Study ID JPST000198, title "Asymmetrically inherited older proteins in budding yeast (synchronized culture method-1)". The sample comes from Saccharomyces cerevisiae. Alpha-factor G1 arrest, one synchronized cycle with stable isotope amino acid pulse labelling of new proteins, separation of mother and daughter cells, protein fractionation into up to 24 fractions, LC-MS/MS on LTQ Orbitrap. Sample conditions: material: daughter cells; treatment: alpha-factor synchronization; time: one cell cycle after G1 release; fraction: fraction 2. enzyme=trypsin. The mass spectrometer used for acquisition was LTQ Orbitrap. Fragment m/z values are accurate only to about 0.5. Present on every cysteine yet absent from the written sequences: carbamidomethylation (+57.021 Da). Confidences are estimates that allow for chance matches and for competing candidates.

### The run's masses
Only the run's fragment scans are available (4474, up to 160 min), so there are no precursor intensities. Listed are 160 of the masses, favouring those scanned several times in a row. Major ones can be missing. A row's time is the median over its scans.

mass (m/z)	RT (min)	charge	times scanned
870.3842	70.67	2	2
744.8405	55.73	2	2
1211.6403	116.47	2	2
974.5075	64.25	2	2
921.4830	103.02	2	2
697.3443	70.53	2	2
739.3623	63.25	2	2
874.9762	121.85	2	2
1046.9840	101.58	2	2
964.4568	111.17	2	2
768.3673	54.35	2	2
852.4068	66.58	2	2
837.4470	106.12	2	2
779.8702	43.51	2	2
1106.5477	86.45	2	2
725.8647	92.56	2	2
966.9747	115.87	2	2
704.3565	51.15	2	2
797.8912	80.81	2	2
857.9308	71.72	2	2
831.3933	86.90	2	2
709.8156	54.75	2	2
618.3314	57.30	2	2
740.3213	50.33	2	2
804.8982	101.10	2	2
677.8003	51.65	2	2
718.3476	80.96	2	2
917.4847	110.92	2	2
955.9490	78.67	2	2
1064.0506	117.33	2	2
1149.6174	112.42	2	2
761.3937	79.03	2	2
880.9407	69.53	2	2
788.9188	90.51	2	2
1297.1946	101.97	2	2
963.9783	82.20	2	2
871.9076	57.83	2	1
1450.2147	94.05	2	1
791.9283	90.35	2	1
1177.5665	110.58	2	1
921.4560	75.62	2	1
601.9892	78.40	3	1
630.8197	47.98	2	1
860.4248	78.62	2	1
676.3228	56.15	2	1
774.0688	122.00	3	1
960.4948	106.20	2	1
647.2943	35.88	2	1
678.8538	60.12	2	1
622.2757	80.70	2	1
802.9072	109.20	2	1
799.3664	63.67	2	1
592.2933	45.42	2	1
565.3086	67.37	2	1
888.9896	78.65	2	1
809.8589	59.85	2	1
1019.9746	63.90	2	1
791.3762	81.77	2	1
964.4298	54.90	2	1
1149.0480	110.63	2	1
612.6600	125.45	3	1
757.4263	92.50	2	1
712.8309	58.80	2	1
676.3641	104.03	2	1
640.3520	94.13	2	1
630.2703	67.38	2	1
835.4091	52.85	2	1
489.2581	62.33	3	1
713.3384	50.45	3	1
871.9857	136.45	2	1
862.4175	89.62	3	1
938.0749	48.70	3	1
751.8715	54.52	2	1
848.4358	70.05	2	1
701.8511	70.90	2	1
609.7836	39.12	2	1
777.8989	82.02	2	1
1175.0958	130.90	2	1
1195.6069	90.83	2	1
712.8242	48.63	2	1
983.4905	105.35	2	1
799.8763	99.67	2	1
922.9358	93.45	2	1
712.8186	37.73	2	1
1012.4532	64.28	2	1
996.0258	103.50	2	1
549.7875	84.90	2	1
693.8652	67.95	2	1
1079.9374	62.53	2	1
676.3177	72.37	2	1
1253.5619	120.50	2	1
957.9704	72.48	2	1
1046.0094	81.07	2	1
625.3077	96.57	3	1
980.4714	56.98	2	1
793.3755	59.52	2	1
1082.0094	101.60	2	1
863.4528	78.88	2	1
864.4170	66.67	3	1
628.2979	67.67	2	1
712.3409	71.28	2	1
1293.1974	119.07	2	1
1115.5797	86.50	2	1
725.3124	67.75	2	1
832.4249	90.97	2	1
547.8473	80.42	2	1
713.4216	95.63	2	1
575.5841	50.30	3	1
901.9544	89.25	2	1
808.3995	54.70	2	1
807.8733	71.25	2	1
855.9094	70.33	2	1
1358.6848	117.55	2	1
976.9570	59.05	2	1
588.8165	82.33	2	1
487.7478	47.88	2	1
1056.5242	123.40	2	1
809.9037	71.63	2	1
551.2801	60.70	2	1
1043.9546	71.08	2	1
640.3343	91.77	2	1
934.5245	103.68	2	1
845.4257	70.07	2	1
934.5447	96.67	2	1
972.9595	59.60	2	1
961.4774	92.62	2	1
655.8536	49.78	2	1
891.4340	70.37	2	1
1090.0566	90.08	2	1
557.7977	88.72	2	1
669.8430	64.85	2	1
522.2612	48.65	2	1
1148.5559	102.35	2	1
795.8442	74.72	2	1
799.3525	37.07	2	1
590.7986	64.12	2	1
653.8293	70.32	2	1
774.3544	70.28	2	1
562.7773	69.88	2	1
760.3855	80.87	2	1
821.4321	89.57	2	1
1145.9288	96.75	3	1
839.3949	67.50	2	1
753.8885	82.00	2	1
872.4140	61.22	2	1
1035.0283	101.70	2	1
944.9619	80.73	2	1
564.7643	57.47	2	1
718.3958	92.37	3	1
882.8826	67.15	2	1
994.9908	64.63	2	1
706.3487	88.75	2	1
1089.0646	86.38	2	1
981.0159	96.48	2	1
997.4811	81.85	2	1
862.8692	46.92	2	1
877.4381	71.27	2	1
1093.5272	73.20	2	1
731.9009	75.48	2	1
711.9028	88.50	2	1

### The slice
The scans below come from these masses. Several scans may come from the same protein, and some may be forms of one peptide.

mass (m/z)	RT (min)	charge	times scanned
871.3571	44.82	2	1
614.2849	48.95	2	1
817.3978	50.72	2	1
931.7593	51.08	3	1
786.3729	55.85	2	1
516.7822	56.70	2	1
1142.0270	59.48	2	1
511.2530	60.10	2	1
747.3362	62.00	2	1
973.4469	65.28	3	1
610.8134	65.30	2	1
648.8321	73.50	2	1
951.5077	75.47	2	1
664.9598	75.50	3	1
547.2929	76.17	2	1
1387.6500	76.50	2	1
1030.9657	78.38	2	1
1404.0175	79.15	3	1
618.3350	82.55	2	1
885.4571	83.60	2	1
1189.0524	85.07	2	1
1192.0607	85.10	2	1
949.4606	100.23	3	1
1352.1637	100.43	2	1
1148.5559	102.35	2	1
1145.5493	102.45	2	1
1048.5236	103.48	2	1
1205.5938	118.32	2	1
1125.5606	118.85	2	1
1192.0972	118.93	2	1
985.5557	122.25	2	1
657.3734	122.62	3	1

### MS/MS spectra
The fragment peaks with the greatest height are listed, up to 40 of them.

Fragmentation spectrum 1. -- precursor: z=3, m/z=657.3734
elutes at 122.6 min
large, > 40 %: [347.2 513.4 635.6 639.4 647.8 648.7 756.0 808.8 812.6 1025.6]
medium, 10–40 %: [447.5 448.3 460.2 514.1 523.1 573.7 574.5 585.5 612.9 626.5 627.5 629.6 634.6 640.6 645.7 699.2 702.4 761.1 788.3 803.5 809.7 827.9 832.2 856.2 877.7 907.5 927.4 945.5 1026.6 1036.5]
Top candidate: TDVVDSTNLPILELLSLK
Estimated confidence: confident
Source protein: WD repeat-containing protein JIP5 (JIP5, Q06214)
Annotation: 347.2: y3, 460.2: y4, 702.4: y6, 1025.6: y9, 513.4: y9 2+, 827.9: y15 2+, 877.7: y16 2+, 945.5: b9, 634.6: b12 2+, 756.0: b14 2+, 812.6: b15 2+, 856.2: b16 2+, 803.5: b15-H2O 2+, 1026.6: y9 13C

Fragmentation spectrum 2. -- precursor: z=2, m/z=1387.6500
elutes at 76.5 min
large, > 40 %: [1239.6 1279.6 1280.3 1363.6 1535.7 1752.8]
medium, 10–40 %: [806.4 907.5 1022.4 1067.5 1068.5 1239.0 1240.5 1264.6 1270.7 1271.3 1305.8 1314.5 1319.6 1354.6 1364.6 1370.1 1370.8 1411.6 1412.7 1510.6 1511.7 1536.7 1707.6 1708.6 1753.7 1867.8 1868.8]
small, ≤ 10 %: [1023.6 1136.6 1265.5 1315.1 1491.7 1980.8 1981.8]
Top candidate: SEPHITELDNQVGDGDCGYTLVAGVK
Estimated confidence: confident
Source protein: Dihydroxyacetone kinase 1 (DAK1, P54838)
Annotation: 1067.5: y10, 1239.6: y12, 1354.6: y13, 1411.6: y14, 1510.6: y15, 1752.8: y17, 1867.8: y18, 1980.8: y19, 1279.6: y24 2+, 1022.4: b9, 1136.6: b10, 1264.6: b11, 1363.6: b12, 1535.7: b14, 1707.6: b16, 1270.7: y24-H2O 2+, 907.5: y9 or b8, 1068.5: y10 13C, 1240.5: y12 13C, 1265.5: b11 13C, 1364.6: b12 13C, 1412.7: y14 13C, 1511.7: y15 13C, 1536.7: b14 13C, 1708.6: b16 13C, 1753.7: y17 13C, 1868.8: y18 13C, 1981.8: y19 13C

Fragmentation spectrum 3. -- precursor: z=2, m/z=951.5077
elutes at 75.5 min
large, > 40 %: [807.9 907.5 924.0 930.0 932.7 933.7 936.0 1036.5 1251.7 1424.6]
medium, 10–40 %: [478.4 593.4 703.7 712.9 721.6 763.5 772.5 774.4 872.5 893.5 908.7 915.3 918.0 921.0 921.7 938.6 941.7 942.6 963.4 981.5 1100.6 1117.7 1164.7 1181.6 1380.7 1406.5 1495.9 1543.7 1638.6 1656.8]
Top candidate: ASELDESK[+6.0201]DSIQDLIVK[+6.0201]
Estimated confidence: fairly confident
Source protein: Structural maintenance of chromosomes protein 3 (SMC3, P47037)
Annotation: 478.4: y4, 593.4: y5, 721.6: y6, 921.7: y8, 1036.5: y9, 807.9: y14 2+, 872.5: y15 2+, 981.5: b9, 1181.6: b11, 1424.6: b13, 712.9: b13 2+, 963.4: b9-H2O, 1164.7: b11-NH3, 1406.5: b13-H2O

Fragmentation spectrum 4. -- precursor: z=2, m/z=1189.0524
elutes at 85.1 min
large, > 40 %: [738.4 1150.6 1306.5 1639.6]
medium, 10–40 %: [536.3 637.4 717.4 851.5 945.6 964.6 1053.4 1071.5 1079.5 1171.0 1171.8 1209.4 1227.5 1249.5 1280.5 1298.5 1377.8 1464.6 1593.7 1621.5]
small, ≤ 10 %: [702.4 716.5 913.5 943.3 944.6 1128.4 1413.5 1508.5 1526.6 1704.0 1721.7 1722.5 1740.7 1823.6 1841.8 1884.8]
Top candidate: VETYYQESAGVADLITTCSGGR
Estimated confidence: confident
Source protein: Glycerol-3-phosphate dehydrogenase [NAD(+)] 2, mitochondrial (GPD2, P41911)
Annotation: 536.3: y5, 637.4: y6, 738.4: y7, 851.5: y8, 964.6: y9, 1079.5: y10, 1150.6: y11, 1249.5: y12, 1306.5: y13, 1377.8: y14, 1464.6: y15, 1593.7: y16, 1721.7: y17, 1884.8: y18, 943.3: y18 2+, 913.5: b7, 1071.5: b9, 1128.4: b10, 1227.5: b11, 1298.5: b12, 1413.5: b13, 1526.6: b14, 1639.6: b15, 1740.7: b16, 1841.8: b17, 1704.0: y17-H2O, 1053.4: b9-H2O, 1209.4: b11-H2O, 1280.5: b12-H2O, 1508.5: b14-H2O

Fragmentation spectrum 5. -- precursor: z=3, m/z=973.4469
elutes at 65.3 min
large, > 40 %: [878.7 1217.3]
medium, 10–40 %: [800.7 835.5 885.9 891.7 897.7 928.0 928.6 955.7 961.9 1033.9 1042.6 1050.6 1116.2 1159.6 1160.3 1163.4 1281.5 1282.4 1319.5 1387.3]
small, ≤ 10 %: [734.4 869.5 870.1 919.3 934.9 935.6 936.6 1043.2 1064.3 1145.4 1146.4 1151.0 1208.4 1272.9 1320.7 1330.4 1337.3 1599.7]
Top candidate: IDQEDSFNDVRPDSSYNTTSSNSVIK
Estimated confidence: confident
Source protein: Protein SIP5 (SIP5, P40210)
Annotation: 734.4: y7, 835.5: y8, 936.6: y9, 1050.6: y10, 1599.7: y15, 800.7: y15 2+, 878.7: y16 2+, 928.0: y17 2+, 1116.2: y20 2+, 1159.6: y21 2+, 1217.3: y22 2+, 1281.5: y23 2+, 897.7: y24 3+, 1064.3: b9, 1163.4: b10, 1319.5: b11, 934.9: b16 2+, 1330.4: b24 2+, 869.5: y16-H2O 2+, 1145.4: b10-H2O, 1042.6: b18 2+ or y19 2+, 1320.7: b11 13C

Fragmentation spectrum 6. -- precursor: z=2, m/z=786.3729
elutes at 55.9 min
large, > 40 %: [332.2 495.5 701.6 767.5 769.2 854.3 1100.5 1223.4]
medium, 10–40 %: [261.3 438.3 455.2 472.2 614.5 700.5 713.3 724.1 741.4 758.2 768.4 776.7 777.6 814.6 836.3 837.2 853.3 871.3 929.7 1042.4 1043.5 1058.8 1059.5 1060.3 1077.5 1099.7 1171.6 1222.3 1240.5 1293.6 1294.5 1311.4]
Top candidate: GDNNAGNDISLYANK[+6.0201]
Estimated confidence: confident
Source protein: Signal peptidase complex catalytic subunit SEC11 (SEC11, P15367)
Annotation: 614.5: y5, 701.6: y6, 814.6: y7, 929.7: y8, 1043.5: y9, 1100.5: y10, 1171.6: y11, 700.5: y13 2+, 472.2: b5, 871.3: b9, 455.2: b5-NH3, 741.4: b8-NH3, 853.3: b9-H2O, 758.2: b8 or y14 2+, 777.6: parent-H2O 2+

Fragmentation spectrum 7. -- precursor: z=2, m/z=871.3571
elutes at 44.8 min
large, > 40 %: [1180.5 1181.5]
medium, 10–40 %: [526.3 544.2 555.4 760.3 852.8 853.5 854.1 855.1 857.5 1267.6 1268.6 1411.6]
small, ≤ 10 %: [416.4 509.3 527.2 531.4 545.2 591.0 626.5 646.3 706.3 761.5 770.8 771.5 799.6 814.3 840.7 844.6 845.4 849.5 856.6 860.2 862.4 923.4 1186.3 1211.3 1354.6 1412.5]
Top candidate: NSEGSSPCYNDDQIR
Estimated confidence: confident
Source protein: Activator of SKN7 protein 10 (ASK10, P48361)
Annotation: 416.4: y3, 531.4: y4, 646.3: y5, 760.3: y6, 923.4: y7, 1180.5: y9, 591.0: y9 2+, 1267.6: y10, 1354.6: y11, 1411.6: y12, 706.3: y12 2+, 770.8: y13 2+, 814.3: y14 2+, 1211.3: b11, 544.2: b6-H2O, 862.4: parent-H2O 2+, 761.5: y6 13C, 1181.5: y9 13C, 1268.6: y10 13C, 1412.5: y12 13C

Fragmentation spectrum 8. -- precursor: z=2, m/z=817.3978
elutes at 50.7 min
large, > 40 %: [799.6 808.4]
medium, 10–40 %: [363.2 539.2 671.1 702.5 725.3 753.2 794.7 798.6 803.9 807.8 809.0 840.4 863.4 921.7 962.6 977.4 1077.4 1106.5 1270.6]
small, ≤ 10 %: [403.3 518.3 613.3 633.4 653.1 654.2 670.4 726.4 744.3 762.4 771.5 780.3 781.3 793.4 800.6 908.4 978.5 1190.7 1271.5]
Top candidate: ETVNLDVTEDDKQK
Estimated confidence: confident
Source protein: Serine/threonine-protein kinase STE20 (STE20, Q03497)
Annotation: 403.3: y3, 518.3: y4, 633.4: y5, 762.4: y6, 863.4: y7, 962.6: y8, 1077.4: y9, 1190.7: y10, 653.1: y11 2+, 702.5: y12 2+, 771.5: b7, 539.2: b5-H2O or y9 2+, 753.2: y13 2+ or b7-H2O, 808.4: parent-H2O 2+

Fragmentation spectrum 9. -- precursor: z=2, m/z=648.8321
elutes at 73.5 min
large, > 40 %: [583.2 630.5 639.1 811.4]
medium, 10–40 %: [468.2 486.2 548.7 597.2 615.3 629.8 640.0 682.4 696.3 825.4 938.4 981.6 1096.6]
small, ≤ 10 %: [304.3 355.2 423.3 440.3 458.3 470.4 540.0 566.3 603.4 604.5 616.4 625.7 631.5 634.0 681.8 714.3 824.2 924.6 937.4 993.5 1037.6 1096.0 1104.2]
Top candidate: SIDGIEVCLER[+6.0201]
Estimated confidence: confident
Source protein: UBP3-associated protein BRE5 (BRE5, P53741)
Annotation: 423.3: y3, 583.2: y4, 682.4: y5, 811.4: y6, 924.6: y7, 981.6: y8, 1096.6: y9, 548.7: y9 2+, 486.2: b5, 615.3: b6, 714.3: b7, 566.3: y4-NH3, 355.2: b4-H2O, 468.2: b5-H2O, 597.2: b6-H2O, 696.3: b7-H2O, 458.3: a5, 616.4: b6 13C

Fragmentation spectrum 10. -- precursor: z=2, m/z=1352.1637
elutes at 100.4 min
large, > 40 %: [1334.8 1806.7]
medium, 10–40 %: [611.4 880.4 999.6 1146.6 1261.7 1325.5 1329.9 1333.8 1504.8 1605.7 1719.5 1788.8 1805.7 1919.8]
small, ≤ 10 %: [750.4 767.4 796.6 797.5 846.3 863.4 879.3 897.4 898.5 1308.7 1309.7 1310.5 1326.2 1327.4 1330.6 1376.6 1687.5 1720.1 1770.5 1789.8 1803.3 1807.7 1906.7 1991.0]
Top candidate: INSAVNNAISNTQDDFTTSVDVMLK[+6.0201]
Estimated confidence: confident
Source protein: Signal recognition particle subunit SRP54 (SRP54, P20424)
Annotation: 611.4: y5, 797.5: y7, 999.6: y9, 1146.6: y10, 1261.7: y11, 1376.6: y12, 1504.8: y13, 1605.7: y14, 1806.7: y16, 1919.8: y17, 1991.0: y18, 897.4: b9, 1327.4: b13, 1805.7: b17, 1906.7: b18, 767.4: b8-NH3, 879.3: b9-H2O, 1309.7: b13-H2O, 880.4: b9-NH3 or y8-H2O, 1788.8: b17-NH3 or y16-H2O, 1807.7: y16 13C

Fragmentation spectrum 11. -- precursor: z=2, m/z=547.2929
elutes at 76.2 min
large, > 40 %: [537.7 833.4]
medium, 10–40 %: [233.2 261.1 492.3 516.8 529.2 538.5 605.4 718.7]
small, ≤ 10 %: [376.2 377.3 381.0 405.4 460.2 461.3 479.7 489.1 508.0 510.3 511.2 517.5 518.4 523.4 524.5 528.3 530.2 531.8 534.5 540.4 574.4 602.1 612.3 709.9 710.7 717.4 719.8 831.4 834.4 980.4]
Top candidate: IFDLIDTEK
Estimated confidence: confident
Source protein: 6-phosphogluconolactonase-like protein 1 (SOL1, P50278)
Annotation: 492.3: y4, 605.4: y5, 718.7: y6, 833.4: y7, 980.4: y8, 261.1: b2, 376.2: b3, 489.1: b4, 602.1: b5, 717.4: b6, 233.2: a2, 461.3: a4, 574.4: a5, 719.8: y6 13C, 834.4: y7 13C

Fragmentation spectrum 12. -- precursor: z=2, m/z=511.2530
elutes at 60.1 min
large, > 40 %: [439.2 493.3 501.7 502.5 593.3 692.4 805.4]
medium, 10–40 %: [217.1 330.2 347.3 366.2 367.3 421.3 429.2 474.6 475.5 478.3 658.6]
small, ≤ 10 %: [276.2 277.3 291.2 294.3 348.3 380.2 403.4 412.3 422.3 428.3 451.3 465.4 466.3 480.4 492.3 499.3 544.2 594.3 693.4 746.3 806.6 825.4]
Top candidate: TDIVDMATR
Estimated confidence: confident
Source protein: Ubiquitin fusion degradation protein 4 (UFD4, P33202)
Annotation: 276.2: y2, 347.3: y3, 478.3: y4, 593.3: y5, 692.4: y6, 805.4: y7, 403.4: y7 2+, 217.1: b2, 330.2: b3, 429.2: b4, 544.2: b5, 746.3: b7, 502.5: parent-H2O 2+, 594.3: y5 13C, 693.4: y6 13C

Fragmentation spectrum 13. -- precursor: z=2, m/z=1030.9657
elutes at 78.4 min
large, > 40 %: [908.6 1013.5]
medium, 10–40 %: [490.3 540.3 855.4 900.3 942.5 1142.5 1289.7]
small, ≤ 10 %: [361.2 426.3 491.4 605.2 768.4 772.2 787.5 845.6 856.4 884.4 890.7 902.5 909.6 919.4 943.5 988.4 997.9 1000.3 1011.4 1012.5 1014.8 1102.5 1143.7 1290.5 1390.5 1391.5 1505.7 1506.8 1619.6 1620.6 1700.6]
Top candidate: MNPVNDTFLSSSYDESVR
Estimated confidence: confident
Source protein: COMPASS component SWD2 (SWD2, P36104)
Annotation: 361.2: y3, 490.3: y4, 605.2: y5, 768.4: y6, 855.4: y7, 942.5: y8, 1142.5: y10, 1289.7: y11, 1390.5: y12, 1505.7: y13, 1619.6: y14, 908.6: y16 2+, 772.2: b7, 919.4: b8, 1011.4: y9-H2O, 1012.5: y9-NH3, 902.5: b8-NH3, 1102.5: b10-NH3, 491.4: y4 13C, 856.4: y7 13C, 943.5: y8 13C, 1143.7: y10 13C, 1290.5: y11 13C, 1391.5: y12 13C, 1506.8: y13 13C, 1620.6: y14 13C

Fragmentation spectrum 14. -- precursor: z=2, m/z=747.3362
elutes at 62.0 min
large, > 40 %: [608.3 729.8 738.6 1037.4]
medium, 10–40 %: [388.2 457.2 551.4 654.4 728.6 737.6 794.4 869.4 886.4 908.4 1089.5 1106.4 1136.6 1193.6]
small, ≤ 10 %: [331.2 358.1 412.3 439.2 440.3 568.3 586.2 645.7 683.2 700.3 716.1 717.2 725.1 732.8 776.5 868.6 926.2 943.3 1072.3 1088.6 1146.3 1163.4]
Top candidate: DANGVENWGYGPSK
Estimated confidence: confident
Source protein: Multisubstrate pseudouridine synthase 7 (PUS7, Q08647)
Annotation: 331.2: y3, 388.2: y4, 551.4: y5, 608.3: y6, 794.4: y7, 908.4: y8, 1037.4: y9, 1136.6: y10, 1193.6: y11, 654.4: y12 2+, 358.1: b4, 457.2: b5, 586.2: b6, 700.3: b7, 886.4: b8, 943.3: b9, 1106.4: b10, 1163.4: b11, 776.5: y7-H2O, 439.2: b5-H2O, 440.3: b5-NH3, 568.3: b6-H2O, 683.2: b7-NH3, 869.4: b8-NH3, 1088.6: b10-H2O, 1089.5: b10-NH3, 1146.3: b11-NH3, 738.6: parent-H2O 2+

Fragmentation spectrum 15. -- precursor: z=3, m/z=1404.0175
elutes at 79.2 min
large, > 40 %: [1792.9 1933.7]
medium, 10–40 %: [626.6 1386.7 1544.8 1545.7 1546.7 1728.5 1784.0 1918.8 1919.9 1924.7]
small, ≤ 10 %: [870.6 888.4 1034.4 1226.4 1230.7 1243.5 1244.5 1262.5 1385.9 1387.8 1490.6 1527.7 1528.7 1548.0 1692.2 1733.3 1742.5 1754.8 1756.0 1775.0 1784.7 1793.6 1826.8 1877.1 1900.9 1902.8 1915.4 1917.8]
Top candidate: SAIESAPVPPSEQVKEETEVAETEQSNIDESATTPAIPTK
Estimated confidence: fairly confident
Source protein: Eukaryotic initiation factor 4F subunit p150 (TIF4631, P39935)
Annotation: 626.6: y6, 1230.7: y12, 1544.8: y15, 1902.8: y18, 1728.5: y32 2+, 1826.8: y34 2+, 1490.6: b28 2+, 1548.0: b29 2+, 1692.2: b32 2+, 1742.5: b33 2+, 1792.9: b34 2+, 1877.1: b36 2+, 1933.7: b37 2+, 1527.7: y15-NH3, 1733.3: b33-H2O 2+, 1924.7: b37-H2O 2+, 1784.0: b34-H2O 2+ or y17-H2O, 1528.7: y15-NH3 13C, 1545.7: y15 13C

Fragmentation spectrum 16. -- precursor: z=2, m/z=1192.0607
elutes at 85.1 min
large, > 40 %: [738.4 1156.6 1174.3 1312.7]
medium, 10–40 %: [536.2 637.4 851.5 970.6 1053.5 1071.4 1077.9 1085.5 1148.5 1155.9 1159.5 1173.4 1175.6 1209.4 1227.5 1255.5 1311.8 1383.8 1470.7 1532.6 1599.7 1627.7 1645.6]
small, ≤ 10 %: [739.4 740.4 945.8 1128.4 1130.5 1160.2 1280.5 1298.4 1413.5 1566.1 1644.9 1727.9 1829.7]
Relative to scan 4, the neutral mass is about 6.02 Da heavier. Shared peaks include scan 4's b9, b10, b11, b12 and b13. Moved by the same mass: scan 4's y9 to 970.6, y10 to 1085.5, y11 to 1156.6, y12 to 1255.5, y13 to 1312.7.
Top candidate: VETYYQESAGVADLITTCSGGR[+6.0201]
Estimated confidence: confident
Source protein: Glycerol-3-phosphate dehydrogenase [NAD(+)] 2, mitochondrial (GPD2, P41911)
Annotation: 970.6: y9, 1085.5: y10, 1156.6: y11, 1255.5: y12, 1312.7: y13, 1383.8: y14, 1470.7: y15, 1599.7: y16, 1727.9: y17, 945.8: y18 2+, 1077.9: y20 2+, 1071.4: b9, 1128.4: b10, 1227.5: b11, 1298.4: b12, 1413.5: b13, 1053.5: b9-H2O, 1209.4: b11-H2O, 1280.5: b12-H2O

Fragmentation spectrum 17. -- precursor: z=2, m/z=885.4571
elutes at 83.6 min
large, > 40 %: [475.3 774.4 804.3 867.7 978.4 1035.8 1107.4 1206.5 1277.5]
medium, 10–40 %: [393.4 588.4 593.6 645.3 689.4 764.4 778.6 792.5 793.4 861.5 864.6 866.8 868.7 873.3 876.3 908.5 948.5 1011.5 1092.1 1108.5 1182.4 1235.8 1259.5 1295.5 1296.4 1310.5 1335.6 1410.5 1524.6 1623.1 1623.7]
Top candidate: YTIEGVDNTINQFKK
Estimated confidence: fairly confident
Source protein: ISWI one complex protein 3 (IOC3, P43596)
Annotation: 1107.4: y9, 1206.5: y10, 804.3: y14 2+, 1623.7: b14, 645.3: b6-H2O, 876.3: parent-H2O 2+, 1108.5: y9 13C

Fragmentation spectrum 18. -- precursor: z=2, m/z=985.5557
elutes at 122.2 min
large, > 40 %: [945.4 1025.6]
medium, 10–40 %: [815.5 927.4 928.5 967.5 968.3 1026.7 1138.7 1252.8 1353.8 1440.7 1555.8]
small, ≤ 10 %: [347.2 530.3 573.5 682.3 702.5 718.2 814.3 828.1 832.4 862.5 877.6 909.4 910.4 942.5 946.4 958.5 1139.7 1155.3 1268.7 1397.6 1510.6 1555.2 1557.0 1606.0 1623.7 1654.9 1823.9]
Same neutral mass as scan 1, in a different charge state and at about the same time. Shared peaks include that scan's b9, y3, y6, y9, y15 2+ and y16 2+.
Top candidate: TDVVDSTNLPILELLSLK
Estimated confidence: confident
Source protein: WD repeat-containing protein JIP5 (JIP5, Q06214)
Annotation: 347.2: y3, 573.5: y5, 702.5: y6, 815.5: y7, 1025.6: y9, 1138.7: y10, 1252.8: y11, 1353.8: y12, 1440.7: y13, 1555.8: y14, 1654.9: y15, 828.1: y15 2+, 877.6: y16 2+, 530.3: b5, 718.2: b7, 832.4: b8, 945.4: b9, 1268.7: b12, 1397.6: b13, 1823.9: b17, 814.3: b8-H2O, 927.4: b9-H2O, 1606.0: b15-H2O, 946.4: b9 13C, 1026.7: y9 13C, 1139.7: y10 13C, 1557.0: y14 13C

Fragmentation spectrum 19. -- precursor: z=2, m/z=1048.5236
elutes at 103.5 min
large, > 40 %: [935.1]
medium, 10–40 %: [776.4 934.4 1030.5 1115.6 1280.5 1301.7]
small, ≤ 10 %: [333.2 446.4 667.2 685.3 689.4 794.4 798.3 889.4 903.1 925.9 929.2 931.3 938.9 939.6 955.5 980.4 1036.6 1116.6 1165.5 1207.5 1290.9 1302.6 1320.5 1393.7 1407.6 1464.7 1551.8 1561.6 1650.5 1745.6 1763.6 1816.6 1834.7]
Top candidate: SVTQESALDEFLSTAALADK
Estimated confidence: confident
Source protein: Large subunit GTPase 1 (LSG1, P53145)
Annotation: 333.2: y3, 446.4: y4, 689.4: y7, 776.4: y8, 889.4: y9, 1036.6: y10, 1165.5: y11, 1280.5: y12, 1393.7: y13, 1464.7: y14, 955.5: y18 2+, 931.3: b9, 1207.5: b11, 1320.5: b12, 1407.6: b13, 1650.5: b16, 1763.6: b17, 1834.7: b18, 685.3: b7-H2O, 798.3: b8-H2O, 1561.6: b15-H2O

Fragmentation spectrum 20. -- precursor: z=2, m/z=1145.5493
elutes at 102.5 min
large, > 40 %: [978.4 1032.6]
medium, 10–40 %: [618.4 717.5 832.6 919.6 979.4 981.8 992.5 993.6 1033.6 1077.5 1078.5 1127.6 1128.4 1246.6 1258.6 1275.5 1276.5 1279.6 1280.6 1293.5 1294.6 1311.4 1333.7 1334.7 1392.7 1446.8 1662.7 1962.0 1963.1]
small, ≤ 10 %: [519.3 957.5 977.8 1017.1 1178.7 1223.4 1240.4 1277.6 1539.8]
Top candidate: CPAPSDSEISTILSDVVTNER
Estimated confidence: confident
Source protein: Replication factor C subunit 5 (RFC5, P38251)
Annotation: 519.3: y4, 618.4: y5, 717.5: y6, 832.6: y7, 919.6: y8, 1032.6: y9, 1246.6: y11, 1333.7: y12, 1446.8: y13, 1662.7: y15, 1962.0: y18, 981.8: y18 2+, 1017.1: y19 2+, 957.5: b9, 1258.6: b12, 1240.4: b12-H2O, 1127.6: b11-H2O or y10-H2O, 1033.6: y9 13C, 1334.7: y12 13C, 1963.1: y18 13C

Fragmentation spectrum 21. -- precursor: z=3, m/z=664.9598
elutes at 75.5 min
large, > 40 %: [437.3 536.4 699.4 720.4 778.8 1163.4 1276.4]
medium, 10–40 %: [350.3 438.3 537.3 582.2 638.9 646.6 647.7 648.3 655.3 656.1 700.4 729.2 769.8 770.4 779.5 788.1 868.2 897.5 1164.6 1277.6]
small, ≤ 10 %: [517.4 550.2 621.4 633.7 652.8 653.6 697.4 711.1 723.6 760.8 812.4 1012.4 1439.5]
Top candidate: EECEEFNKDLYVFDR
Estimated confidence: confident
Source protein: Large subunit GTPase 1 (LSG1, P53145)
Annotation: 437.3: y3, 536.4: y4, 699.4: y5, 350.3: y5 2+, 812.4: y6, 723.6: y11 2+, 788.1: y12 2+, 868.2: y13 2+, 647.7: b10 2+, 729.2: b11 2+, 778.8: b12 2+, 1163.4: b9-H2O, 582.2: b9-H2O 2+, 638.9: b10-H2O 2+, 1439.5: b11-H2O, 720.4: b11-H2O 2+, 438.3: y3 13C, 537.3: y4 13C, 700.4: y5 13C, 1164.6: b9-H2O 13C

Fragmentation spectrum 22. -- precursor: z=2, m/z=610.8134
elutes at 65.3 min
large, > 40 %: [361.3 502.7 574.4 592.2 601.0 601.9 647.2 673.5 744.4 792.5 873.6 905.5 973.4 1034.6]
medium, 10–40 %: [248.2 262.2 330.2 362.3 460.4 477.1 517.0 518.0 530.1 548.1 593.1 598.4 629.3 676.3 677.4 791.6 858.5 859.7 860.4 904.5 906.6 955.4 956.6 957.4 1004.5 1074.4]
Top candidate: DTMEAVNVITK
Estimated confidence: confident
Source protein: Multisubstrate pseudouridine synthase 7 (PUS7, Q08647)
Annotation: 248.2: y2, 361.3: y3, 460.4: y4, 574.4: y5, 673.5: y6, 744.4: y7, 873.6: y8, 1004.5: y9, 502.7: y9 2+, 477.1: b4, 548.1: b5, 647.2: b6, 860.4: b8, 973.4: b9, 1074.4: b10, 330.2: b3-H2O, 530.1: b5-H2O, 629.3: b6-H2O, 955.4: b9-H2O, 362.3: y3 13C

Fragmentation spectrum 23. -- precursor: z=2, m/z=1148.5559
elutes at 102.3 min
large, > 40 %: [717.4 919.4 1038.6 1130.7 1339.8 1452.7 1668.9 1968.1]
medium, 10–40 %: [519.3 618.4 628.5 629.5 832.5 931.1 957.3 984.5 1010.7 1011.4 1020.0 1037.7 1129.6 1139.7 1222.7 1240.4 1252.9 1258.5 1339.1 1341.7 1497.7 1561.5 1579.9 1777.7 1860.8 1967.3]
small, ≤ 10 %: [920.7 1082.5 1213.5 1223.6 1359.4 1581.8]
Against scan 20, this peptide measures about 6.01 Da heavier. Shared peaks include scan 20's b9 and b12. Shifted by that mass: scan 20's y9 to 1038.6, y11 to 1252.9, y12 to 1339.8, y13 to 1452.7, y15 to 1668.9.
Top candidate: CPAPSDSEISTILSDVVTNER[+6.0201]
Estimated confidence: fairly confident
Source protein: Replication factor C subunit 5 (RFC5, P38251)
Annotation: 1038.6: y9, 1252.9: y11, 1339.8: y12, 1452.7: y13, 1581.8: y14, 1668.9: y15, 1968.1: y18, 984.5: y18 2+, 1020.0: y19 2+, 628.5: b6, 957.3: b9, 1258.5: b12, 1240.4: b12-H2O, 1139.7: parent-H2O 2+

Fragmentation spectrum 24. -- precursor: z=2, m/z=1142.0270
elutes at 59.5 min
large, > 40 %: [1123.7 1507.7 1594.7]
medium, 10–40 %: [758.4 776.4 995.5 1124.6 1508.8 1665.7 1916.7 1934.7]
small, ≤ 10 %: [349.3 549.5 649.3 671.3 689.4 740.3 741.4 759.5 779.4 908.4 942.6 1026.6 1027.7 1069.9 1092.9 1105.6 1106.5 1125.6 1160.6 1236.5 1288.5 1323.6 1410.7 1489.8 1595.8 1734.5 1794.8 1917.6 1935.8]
Top candidate: SGSQEEASPSSIQSETETVTTK
Estimated confidence: confident
Source protein: Ino eighty subunit 1 (IES1, P43579)
Annotation: 349.3: y3, 549.5: y5, 779.4: y7, 908.4: y8, 995.5: y9, 1123.7: y10, 1236.5: y11, 1323.6: y12, 1410.7: y13, 1507.7: y14, 1594.7: y15, 1665.7: y16, 1794.8: y17, 1026.6: y19 2+, 1069.9: y20 2+, 689.4: b7, 776.4: b8, 1160.6: b12, 1288.5: b13, 1734.5: b17, 1934.7: b19, 1105.6: y10-H2O, 1106.5: y10-NH3, 1489.8: y14-H2O, 671.3: b7-H2O, 758.4: b8-H2O, 1916.7: b19-H2O, 759.5: b8-H2O 13C, 1124.6: y10 13C, 1508.8: y14 13C, 1595.8: y15 13C, 1917.6: b19-H2O 13C, 1935.8: b19 13C

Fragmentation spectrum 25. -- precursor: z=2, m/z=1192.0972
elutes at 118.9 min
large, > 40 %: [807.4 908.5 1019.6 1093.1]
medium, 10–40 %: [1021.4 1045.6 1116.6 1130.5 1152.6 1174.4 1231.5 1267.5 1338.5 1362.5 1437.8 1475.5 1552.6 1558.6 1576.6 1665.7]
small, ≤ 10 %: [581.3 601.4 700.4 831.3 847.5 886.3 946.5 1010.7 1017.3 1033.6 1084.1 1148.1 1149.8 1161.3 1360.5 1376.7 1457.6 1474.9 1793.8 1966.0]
Top candidate: VVFPFQLDVADMLTPEYAAEK
Estimated confidence: confident
Source protein: Ubiquitin carboxyl-terminal hydrolase 6 (UBP6, P43593)
Annotation: 581.3: y5, 807.4: y7, 908.5: y8, 1021.4: y9, 1152.6: y10, 1267.5: y11, 1338.5: y12, 1437.8: y13, 1552.6: y14, 1665.7: y15, 1793.8: y16, 1019.6: y18 2+, 1093.1: y19 2+, 831.3: b7, 946.5: b8, 1045.6: b9, 1116.6: b10, 1231.5: b11, 1362.5: b12, 1475.5: b13, 1576.6: b14, 1966.0: b17, 1084.1: y19-H2O 2+, 700.4: b6-H2O, 1457.6: b13-H2O, 1558.6: b14-H2O, 1017.3: a9

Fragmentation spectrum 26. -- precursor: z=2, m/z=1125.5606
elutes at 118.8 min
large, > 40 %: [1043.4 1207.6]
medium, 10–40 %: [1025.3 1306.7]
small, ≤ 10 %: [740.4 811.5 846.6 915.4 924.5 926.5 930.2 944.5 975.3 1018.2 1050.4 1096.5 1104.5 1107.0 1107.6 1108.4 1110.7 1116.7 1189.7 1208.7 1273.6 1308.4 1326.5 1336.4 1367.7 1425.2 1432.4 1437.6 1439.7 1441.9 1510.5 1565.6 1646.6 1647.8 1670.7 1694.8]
Top candidate: EAELLEQMVPSVLACLEYR
Estimated confidence: confident
Source protein: Coatomer subunit beta (SEC26, P41810)
Annotation: 740.4: y5, 811.5: y6, 924.5: y7, 1110.7: y9, 1207.6: y10, 1306.7: y11, 1437.6: y12, 1694.8: y14, 944.5: b8, 1043.4: b9, 1439.7: b13, 1670.7: b15, 1189.7: y10-H2O, 926.5: b8-H2O, 1025.3: y17 2+ or b9-H2O, 1116.7: parent-H2O 2+, 1208.7: y10 13C

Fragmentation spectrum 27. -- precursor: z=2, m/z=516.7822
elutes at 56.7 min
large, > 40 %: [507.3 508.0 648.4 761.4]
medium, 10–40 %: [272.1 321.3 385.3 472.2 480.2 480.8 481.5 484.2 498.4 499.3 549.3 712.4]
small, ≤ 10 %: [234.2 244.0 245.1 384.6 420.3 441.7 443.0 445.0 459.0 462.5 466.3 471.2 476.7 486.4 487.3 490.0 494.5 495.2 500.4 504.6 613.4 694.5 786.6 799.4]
Top candidate: DGVLVEVSSK
Estimated confidence: confident
Source protein: UDP-N-acetylglucosamine pyrophosphorylase (QRI1, P43123)
Annotation: 234.2: y2, 321.3: y3, 420.3: y4, 549.3: y5, 648.4: y6, 761.4: y7, 272.1: b3, 385.3: b4, 484.2: b5, 613.4: b6, 712.4: b7, 799.4: b8, 466.3: b5-H2O, 244.0: a3, 508.0: parent-H2O 2+

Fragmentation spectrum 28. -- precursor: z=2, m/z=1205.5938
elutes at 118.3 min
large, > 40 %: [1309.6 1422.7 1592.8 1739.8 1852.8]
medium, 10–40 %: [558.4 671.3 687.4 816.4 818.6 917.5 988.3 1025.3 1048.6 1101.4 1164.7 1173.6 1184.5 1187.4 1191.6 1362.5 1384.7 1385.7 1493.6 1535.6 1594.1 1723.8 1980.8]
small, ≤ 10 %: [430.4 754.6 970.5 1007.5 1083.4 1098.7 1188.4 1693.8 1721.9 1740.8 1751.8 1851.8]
Top candidate: VDM[+15.9949]PVIFGLLTCMTEEQALAR
Estimated confidence: confident
Source protein: 6,7-dimethyl-8-ribityllumazine synthase (RIB4, P50861)
Annotation: 430.4: y4, 687.4: y6, 816.4: y7, 917.5: y8, 1048.6: y9, 1309.6: y11, 1422.7: y12, 1535.6: y13, 1592.8: y14, 1739.8: y15, 1025.3: y18 2+, 1098.7: y19 2+, 671.3: b6, 818.6: b7, 988.3: b9, 1101.4: b10, 1362.5: b12, 1493.6: b13, 1723.8: b15, 1980.8: b17, 1191.6: y10-NH3, 1721.9: y15-H2O, 970.5: b9-H2O, 1184.5: b11-H2O, 558.4: y5 or b5, 1852.8: y16 or b16, 1740.8: y15 13C

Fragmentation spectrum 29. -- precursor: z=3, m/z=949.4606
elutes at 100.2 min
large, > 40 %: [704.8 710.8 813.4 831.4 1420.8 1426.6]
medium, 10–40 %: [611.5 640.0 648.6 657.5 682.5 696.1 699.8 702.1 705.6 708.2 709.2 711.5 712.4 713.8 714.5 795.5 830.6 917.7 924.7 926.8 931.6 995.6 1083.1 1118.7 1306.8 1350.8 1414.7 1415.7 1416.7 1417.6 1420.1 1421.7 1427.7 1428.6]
Top candidate: FSSEHPDPVETSIPEQAAEIAEELSK[+6.0201]
Estimated confidence: fairly confident
Source protein: Pre-mRNA-splicing factor ATP-dependent RNA helicase PRP43 (PRP43, P53131)
Annotation: 611.5: y5, 682.5: y6, 795.5: y7, 924.7: y8, 995.6: y9, 1420.8: y13, 710.8: y13 2+, 1306.8: y24 2+, 657.5: b12 2+, 1426.6: b13, 713.8: b13 2+, 926.8: b17 2+, 1083.1: b20 2+, 1118.7: b21 2+, 702.1: y13-H2O 2+, 704.8: b13-H2O 2+, 1421.7: y13 13C, 1427.7: b13 13C

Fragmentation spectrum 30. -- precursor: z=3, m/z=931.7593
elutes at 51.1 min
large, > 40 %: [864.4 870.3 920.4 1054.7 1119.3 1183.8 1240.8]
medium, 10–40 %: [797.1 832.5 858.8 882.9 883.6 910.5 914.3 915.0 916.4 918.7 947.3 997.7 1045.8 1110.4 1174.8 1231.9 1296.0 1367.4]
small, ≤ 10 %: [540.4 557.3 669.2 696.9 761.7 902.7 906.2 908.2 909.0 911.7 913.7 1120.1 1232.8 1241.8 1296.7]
Top candidate: ANQNEENTGATAAETSEKVDQTEVEK
Estimated confidence: fairly confident
Source protein: DNA-binding protein RAP1 (RAP1, P11938)
Annotation: 696.9: y12 2+, 761.7: y13 2+, 797.1: y14 2+, 832.5: y15 2+, 882.9: y16 2+, 918.7: y17 2+, 997.7: y19 2+, 1054.7: y20 2+, 1119.3: y21 2+, 1183.8: y22 2+, 1240.8: y23 2+, 870.3: y24 3+, 908.2: y25 3+, 557.3: b5, 1045.8: y20-H2O 2+, 1174.8: y22-H2O 2+, 540.4: b5-NH3, 669.2: b6-NH3, 915.0: b18-H2O 2+, 947.3: y8 or y18 2+

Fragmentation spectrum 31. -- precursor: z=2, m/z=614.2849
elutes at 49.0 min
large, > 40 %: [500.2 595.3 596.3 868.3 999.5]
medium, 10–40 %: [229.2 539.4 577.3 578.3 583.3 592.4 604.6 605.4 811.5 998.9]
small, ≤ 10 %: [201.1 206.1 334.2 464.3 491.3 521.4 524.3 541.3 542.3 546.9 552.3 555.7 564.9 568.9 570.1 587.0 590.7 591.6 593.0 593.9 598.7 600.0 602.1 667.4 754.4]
Top candidate: VEMGGSDELER[+6.0201]
Estimated confidence: confident
Source protein: Protein THP3 (THP3, Q12049)
Annotation: 552.3: y4, 667.4: y5, 334.2: y5 2+, 754.4: y6, 811.5: y7, 868.3: y8, 999.5: y9, 500.2: y9 2+, 564.9: y10 2+, 229.2: b2, 491.3: y9-H2O 2+, 201.1: a2, 605.4: parent-H2O 2+

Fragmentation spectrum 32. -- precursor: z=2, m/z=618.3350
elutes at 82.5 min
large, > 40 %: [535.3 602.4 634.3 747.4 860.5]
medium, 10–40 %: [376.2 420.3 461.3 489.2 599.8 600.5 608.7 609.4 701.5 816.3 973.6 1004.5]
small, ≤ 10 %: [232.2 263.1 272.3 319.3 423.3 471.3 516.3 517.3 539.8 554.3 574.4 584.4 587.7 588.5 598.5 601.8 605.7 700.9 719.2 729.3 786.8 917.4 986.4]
Top candidate: FDIIIVDTSGR
Estimated confidence: confident
Source protein: Signal recognition particle subunit SRP54 (SRP54, P20424)
Annotation: 232.2: y2, 319.3: y3, 420.3: y4, 535.3: y5, 634.3: y6, 747.4: y7, 860.5: y8, 973.6: y9, 263.1: b2, 376.2: b3, 489.2: b4, 602.4: b5, 701.5: b6, 816.3: b7, 1004.5: b9, 729.3: y7-H2O, 471.3: b4-H2O, 584.4: b5-H2O, 986.4: b9-H2O, 461.3: a4, 574.4: a5, 609.4: parent-H2O 2+

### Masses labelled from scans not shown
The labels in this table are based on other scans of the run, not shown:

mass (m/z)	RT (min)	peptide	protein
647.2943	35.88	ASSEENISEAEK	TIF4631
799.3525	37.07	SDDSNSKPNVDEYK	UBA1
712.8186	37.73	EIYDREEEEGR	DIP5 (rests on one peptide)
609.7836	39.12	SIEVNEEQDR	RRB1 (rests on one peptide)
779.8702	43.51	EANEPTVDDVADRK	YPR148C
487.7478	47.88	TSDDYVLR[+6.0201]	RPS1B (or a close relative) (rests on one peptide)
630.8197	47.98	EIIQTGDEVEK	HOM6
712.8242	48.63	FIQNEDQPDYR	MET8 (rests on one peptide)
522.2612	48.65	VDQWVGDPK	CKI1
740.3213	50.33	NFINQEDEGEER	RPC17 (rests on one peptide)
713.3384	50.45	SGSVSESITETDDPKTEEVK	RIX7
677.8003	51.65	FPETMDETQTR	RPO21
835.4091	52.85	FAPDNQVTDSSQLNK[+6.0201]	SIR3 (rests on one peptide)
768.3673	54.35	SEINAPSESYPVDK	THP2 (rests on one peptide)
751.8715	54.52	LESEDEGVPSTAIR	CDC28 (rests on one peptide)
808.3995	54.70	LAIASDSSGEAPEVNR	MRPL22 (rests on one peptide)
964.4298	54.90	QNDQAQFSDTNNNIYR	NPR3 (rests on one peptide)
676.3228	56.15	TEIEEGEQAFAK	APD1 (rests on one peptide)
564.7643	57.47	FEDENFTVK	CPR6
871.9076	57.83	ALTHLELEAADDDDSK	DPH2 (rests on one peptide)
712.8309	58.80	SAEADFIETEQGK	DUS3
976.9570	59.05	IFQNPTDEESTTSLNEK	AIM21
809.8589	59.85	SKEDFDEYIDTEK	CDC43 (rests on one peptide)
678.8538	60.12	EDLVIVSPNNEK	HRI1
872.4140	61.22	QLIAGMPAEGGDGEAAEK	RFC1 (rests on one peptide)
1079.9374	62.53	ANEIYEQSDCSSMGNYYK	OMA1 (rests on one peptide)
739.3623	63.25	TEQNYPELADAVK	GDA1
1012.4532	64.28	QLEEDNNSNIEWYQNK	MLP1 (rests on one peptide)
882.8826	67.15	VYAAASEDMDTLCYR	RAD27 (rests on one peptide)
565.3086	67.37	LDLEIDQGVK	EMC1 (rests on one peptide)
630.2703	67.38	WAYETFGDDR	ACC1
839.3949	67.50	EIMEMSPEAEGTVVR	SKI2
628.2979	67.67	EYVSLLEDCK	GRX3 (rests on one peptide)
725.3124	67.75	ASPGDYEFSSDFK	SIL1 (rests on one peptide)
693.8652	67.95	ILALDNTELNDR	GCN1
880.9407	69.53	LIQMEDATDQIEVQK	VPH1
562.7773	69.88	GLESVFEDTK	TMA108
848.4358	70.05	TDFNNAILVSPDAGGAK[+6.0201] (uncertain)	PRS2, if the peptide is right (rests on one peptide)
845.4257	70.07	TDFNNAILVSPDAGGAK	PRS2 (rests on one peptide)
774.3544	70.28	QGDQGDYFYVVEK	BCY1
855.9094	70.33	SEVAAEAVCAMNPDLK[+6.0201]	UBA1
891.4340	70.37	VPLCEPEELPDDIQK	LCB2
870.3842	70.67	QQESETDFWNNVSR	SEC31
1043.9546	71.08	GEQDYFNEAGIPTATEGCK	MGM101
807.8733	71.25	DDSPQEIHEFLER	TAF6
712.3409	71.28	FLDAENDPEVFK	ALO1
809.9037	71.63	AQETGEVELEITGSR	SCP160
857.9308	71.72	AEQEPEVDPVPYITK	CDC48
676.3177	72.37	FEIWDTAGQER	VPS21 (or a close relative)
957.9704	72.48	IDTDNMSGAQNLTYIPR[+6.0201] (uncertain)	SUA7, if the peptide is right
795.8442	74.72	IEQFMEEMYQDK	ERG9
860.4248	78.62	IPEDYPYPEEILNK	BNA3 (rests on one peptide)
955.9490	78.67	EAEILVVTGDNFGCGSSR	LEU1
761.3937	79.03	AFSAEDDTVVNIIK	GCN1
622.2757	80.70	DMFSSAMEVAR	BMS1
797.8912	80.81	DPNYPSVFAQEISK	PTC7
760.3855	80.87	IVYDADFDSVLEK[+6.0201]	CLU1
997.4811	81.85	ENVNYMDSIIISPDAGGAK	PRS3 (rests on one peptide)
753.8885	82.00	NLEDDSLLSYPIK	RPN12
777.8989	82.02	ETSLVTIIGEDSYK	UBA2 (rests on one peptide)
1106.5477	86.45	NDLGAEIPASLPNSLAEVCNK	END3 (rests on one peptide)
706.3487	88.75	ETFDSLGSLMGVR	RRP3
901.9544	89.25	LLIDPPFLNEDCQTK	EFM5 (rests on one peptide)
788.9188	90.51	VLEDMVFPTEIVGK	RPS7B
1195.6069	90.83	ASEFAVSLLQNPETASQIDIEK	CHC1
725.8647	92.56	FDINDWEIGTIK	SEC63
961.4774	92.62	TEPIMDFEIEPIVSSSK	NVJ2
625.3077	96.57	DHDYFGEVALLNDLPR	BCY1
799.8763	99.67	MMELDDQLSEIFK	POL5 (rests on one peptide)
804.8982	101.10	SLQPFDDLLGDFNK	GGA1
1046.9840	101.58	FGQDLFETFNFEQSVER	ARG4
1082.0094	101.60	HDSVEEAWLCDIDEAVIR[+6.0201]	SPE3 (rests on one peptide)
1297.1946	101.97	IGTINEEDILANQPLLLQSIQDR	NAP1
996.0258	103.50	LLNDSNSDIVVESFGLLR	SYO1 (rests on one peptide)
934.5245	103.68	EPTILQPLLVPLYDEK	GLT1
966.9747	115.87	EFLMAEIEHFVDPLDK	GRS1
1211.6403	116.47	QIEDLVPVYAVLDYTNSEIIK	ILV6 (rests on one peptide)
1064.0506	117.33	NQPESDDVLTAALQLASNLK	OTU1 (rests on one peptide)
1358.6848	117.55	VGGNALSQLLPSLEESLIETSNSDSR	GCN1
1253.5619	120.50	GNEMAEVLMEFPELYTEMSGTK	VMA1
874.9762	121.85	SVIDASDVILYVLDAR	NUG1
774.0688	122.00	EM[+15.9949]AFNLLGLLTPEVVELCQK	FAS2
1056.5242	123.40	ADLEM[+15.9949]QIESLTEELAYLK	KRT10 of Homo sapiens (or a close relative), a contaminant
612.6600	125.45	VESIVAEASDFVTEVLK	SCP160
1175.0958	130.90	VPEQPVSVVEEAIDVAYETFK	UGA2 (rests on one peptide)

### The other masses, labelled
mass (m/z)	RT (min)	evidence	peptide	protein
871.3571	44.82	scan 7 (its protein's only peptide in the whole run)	NSEGSSPCYNDDQIR	ASK10 (rests on one peptide)
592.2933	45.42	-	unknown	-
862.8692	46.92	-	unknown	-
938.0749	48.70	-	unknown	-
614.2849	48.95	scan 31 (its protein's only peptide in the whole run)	VEMGGSDELER[+6.0201]	THP3 (rests on one peptide)
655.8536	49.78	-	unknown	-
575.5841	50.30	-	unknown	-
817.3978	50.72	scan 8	ETVNLDVTEDDKQK	STE20
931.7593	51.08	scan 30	ANQNEENTGATAAETSEKVDQTEVEK	RAP1
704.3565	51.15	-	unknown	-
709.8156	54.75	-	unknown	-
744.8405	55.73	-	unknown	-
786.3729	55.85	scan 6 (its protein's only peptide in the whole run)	GDNNAGNDISLYANK[+6.0201]	SEC11 (rests on one peptide)
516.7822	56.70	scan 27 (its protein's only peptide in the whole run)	DGVLVEVSSK	QRI1 (rests on one peptide)
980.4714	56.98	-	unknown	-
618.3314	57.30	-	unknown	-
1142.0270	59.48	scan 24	SGSQEEASPSSIQSETETVTTK	IES1
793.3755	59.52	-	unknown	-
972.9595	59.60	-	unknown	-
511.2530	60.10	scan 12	TDIVDMATR	UFD4
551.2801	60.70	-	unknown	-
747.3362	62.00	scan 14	DANGVENWGYGPSK	PUS7
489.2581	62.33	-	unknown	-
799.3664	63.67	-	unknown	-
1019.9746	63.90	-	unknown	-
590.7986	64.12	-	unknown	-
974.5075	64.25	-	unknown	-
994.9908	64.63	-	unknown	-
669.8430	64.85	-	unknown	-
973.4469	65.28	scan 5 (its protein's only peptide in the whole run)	IDQEDSFNDVRPDSSYNTTSSNSVIK	SIP5 (rests on one peptide)
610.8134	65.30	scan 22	DTMEAVNVITK	PUS7
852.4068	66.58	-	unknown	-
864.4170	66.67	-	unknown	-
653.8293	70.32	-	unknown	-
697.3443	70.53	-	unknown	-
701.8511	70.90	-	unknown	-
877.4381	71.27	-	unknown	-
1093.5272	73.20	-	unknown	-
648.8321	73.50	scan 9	SIDGIEVCLER[+6.0201]	BRE5
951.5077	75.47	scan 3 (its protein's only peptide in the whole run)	ASELDESK[+6.0201]DSIQDLIVK[+6.0201]	SMC3 (rests on one peptide)
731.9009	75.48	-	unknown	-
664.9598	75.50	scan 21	EECEEFNKDLYVFDR	LSG1
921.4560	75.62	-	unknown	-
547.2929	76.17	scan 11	IFDLIDTEK	SOL1
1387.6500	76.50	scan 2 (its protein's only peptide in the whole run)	SEPHITELDNQVGDGDCGYTLVAGVK	DAK1 (rests on one peptide)
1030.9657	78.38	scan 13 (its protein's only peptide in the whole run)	MNPVNDTFLSSSYDESVR	SWD2 (rests on one peptide)
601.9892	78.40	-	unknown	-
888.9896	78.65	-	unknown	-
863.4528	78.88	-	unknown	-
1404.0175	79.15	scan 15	SAIESAPVPPSEQVKEETEVAETEQSNIDESATTPAIPTK	TIF4631
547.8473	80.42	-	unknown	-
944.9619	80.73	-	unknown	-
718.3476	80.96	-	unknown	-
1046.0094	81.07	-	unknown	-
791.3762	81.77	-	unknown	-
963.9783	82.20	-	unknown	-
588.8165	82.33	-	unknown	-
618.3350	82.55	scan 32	FDIIIVDTSGR	SRP54
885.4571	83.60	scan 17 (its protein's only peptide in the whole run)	YTIEGVDNTINQFKK	IOC3 (rests on one peptide)
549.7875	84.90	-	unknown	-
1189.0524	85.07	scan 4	VETYYQESAGVADLITTCSGGR	GPD2
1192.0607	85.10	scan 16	VETYYQESAGVADLITTCSGGR[+6.0201]	GPD2
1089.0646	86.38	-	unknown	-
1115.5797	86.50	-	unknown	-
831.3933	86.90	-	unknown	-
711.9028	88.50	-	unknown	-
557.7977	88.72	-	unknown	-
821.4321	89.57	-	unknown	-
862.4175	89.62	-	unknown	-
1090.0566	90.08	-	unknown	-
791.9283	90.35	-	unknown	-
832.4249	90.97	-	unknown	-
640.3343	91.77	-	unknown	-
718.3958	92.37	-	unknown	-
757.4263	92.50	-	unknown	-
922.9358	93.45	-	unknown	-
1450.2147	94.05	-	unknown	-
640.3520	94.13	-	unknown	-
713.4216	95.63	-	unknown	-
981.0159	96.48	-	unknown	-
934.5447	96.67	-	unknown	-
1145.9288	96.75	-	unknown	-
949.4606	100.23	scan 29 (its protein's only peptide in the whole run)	FSSEHPDPVETSIPEQAAEIAEELSK[+6.0201]	PRP43 (rests on one peptide)
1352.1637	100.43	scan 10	INSAVNNAISNTQDDFTTSVDVMLK[+6.0201]	SRP54
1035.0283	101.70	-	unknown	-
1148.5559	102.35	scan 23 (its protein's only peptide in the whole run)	CPAPSDSEISTILSDVVTNER[+6.0201]	RFC5 (rests on one peptide)
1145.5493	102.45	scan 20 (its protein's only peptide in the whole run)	CPAPSDSEISTILSDVVTNER	RFC5 (rests on one peptide)
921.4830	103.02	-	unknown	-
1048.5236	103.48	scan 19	SVTQESALDEFLSTAALADK	LSG1
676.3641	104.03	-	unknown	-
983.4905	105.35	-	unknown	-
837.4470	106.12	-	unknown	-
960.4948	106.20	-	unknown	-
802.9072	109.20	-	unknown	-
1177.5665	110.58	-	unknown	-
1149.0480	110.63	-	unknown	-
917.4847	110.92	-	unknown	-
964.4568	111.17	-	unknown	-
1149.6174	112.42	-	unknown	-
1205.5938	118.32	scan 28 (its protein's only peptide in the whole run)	VDM[+15.9949]PVIFGLLTCMTEEQALAR	RIB4 (rests on one peptide)
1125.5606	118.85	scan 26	EAELLEQMVPSVLACLEYR	SEC26
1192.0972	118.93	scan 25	VVFPFQLDVADMLTPEYAAEK	UBP6
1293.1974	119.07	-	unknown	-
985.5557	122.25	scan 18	TDVVDSTNLPILELLSLK	JIP5
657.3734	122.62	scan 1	TDVVDSTNLPILELLSLK	JIP5
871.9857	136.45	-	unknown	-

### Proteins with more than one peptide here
- Scans 10 and 32: 2 peptides of Signal recognition particle subunit SRP54 (SRP54, P20424). These scans cover residues 10-34 and 192-202 of its 541 residues.
- Scans 14 and 22: 2 peptides of Multisubstrate pseudouridine synthase 7 (PUS7, Q08647). These scans cover residues 204-217 and 230-240 of its 676 residues.
- Scans 19 and 21: 2 peptides of Large subunit GTPase 1 (LSG1, P53145). These scans cover residues 67-86 and 514-528 of its 640 residues.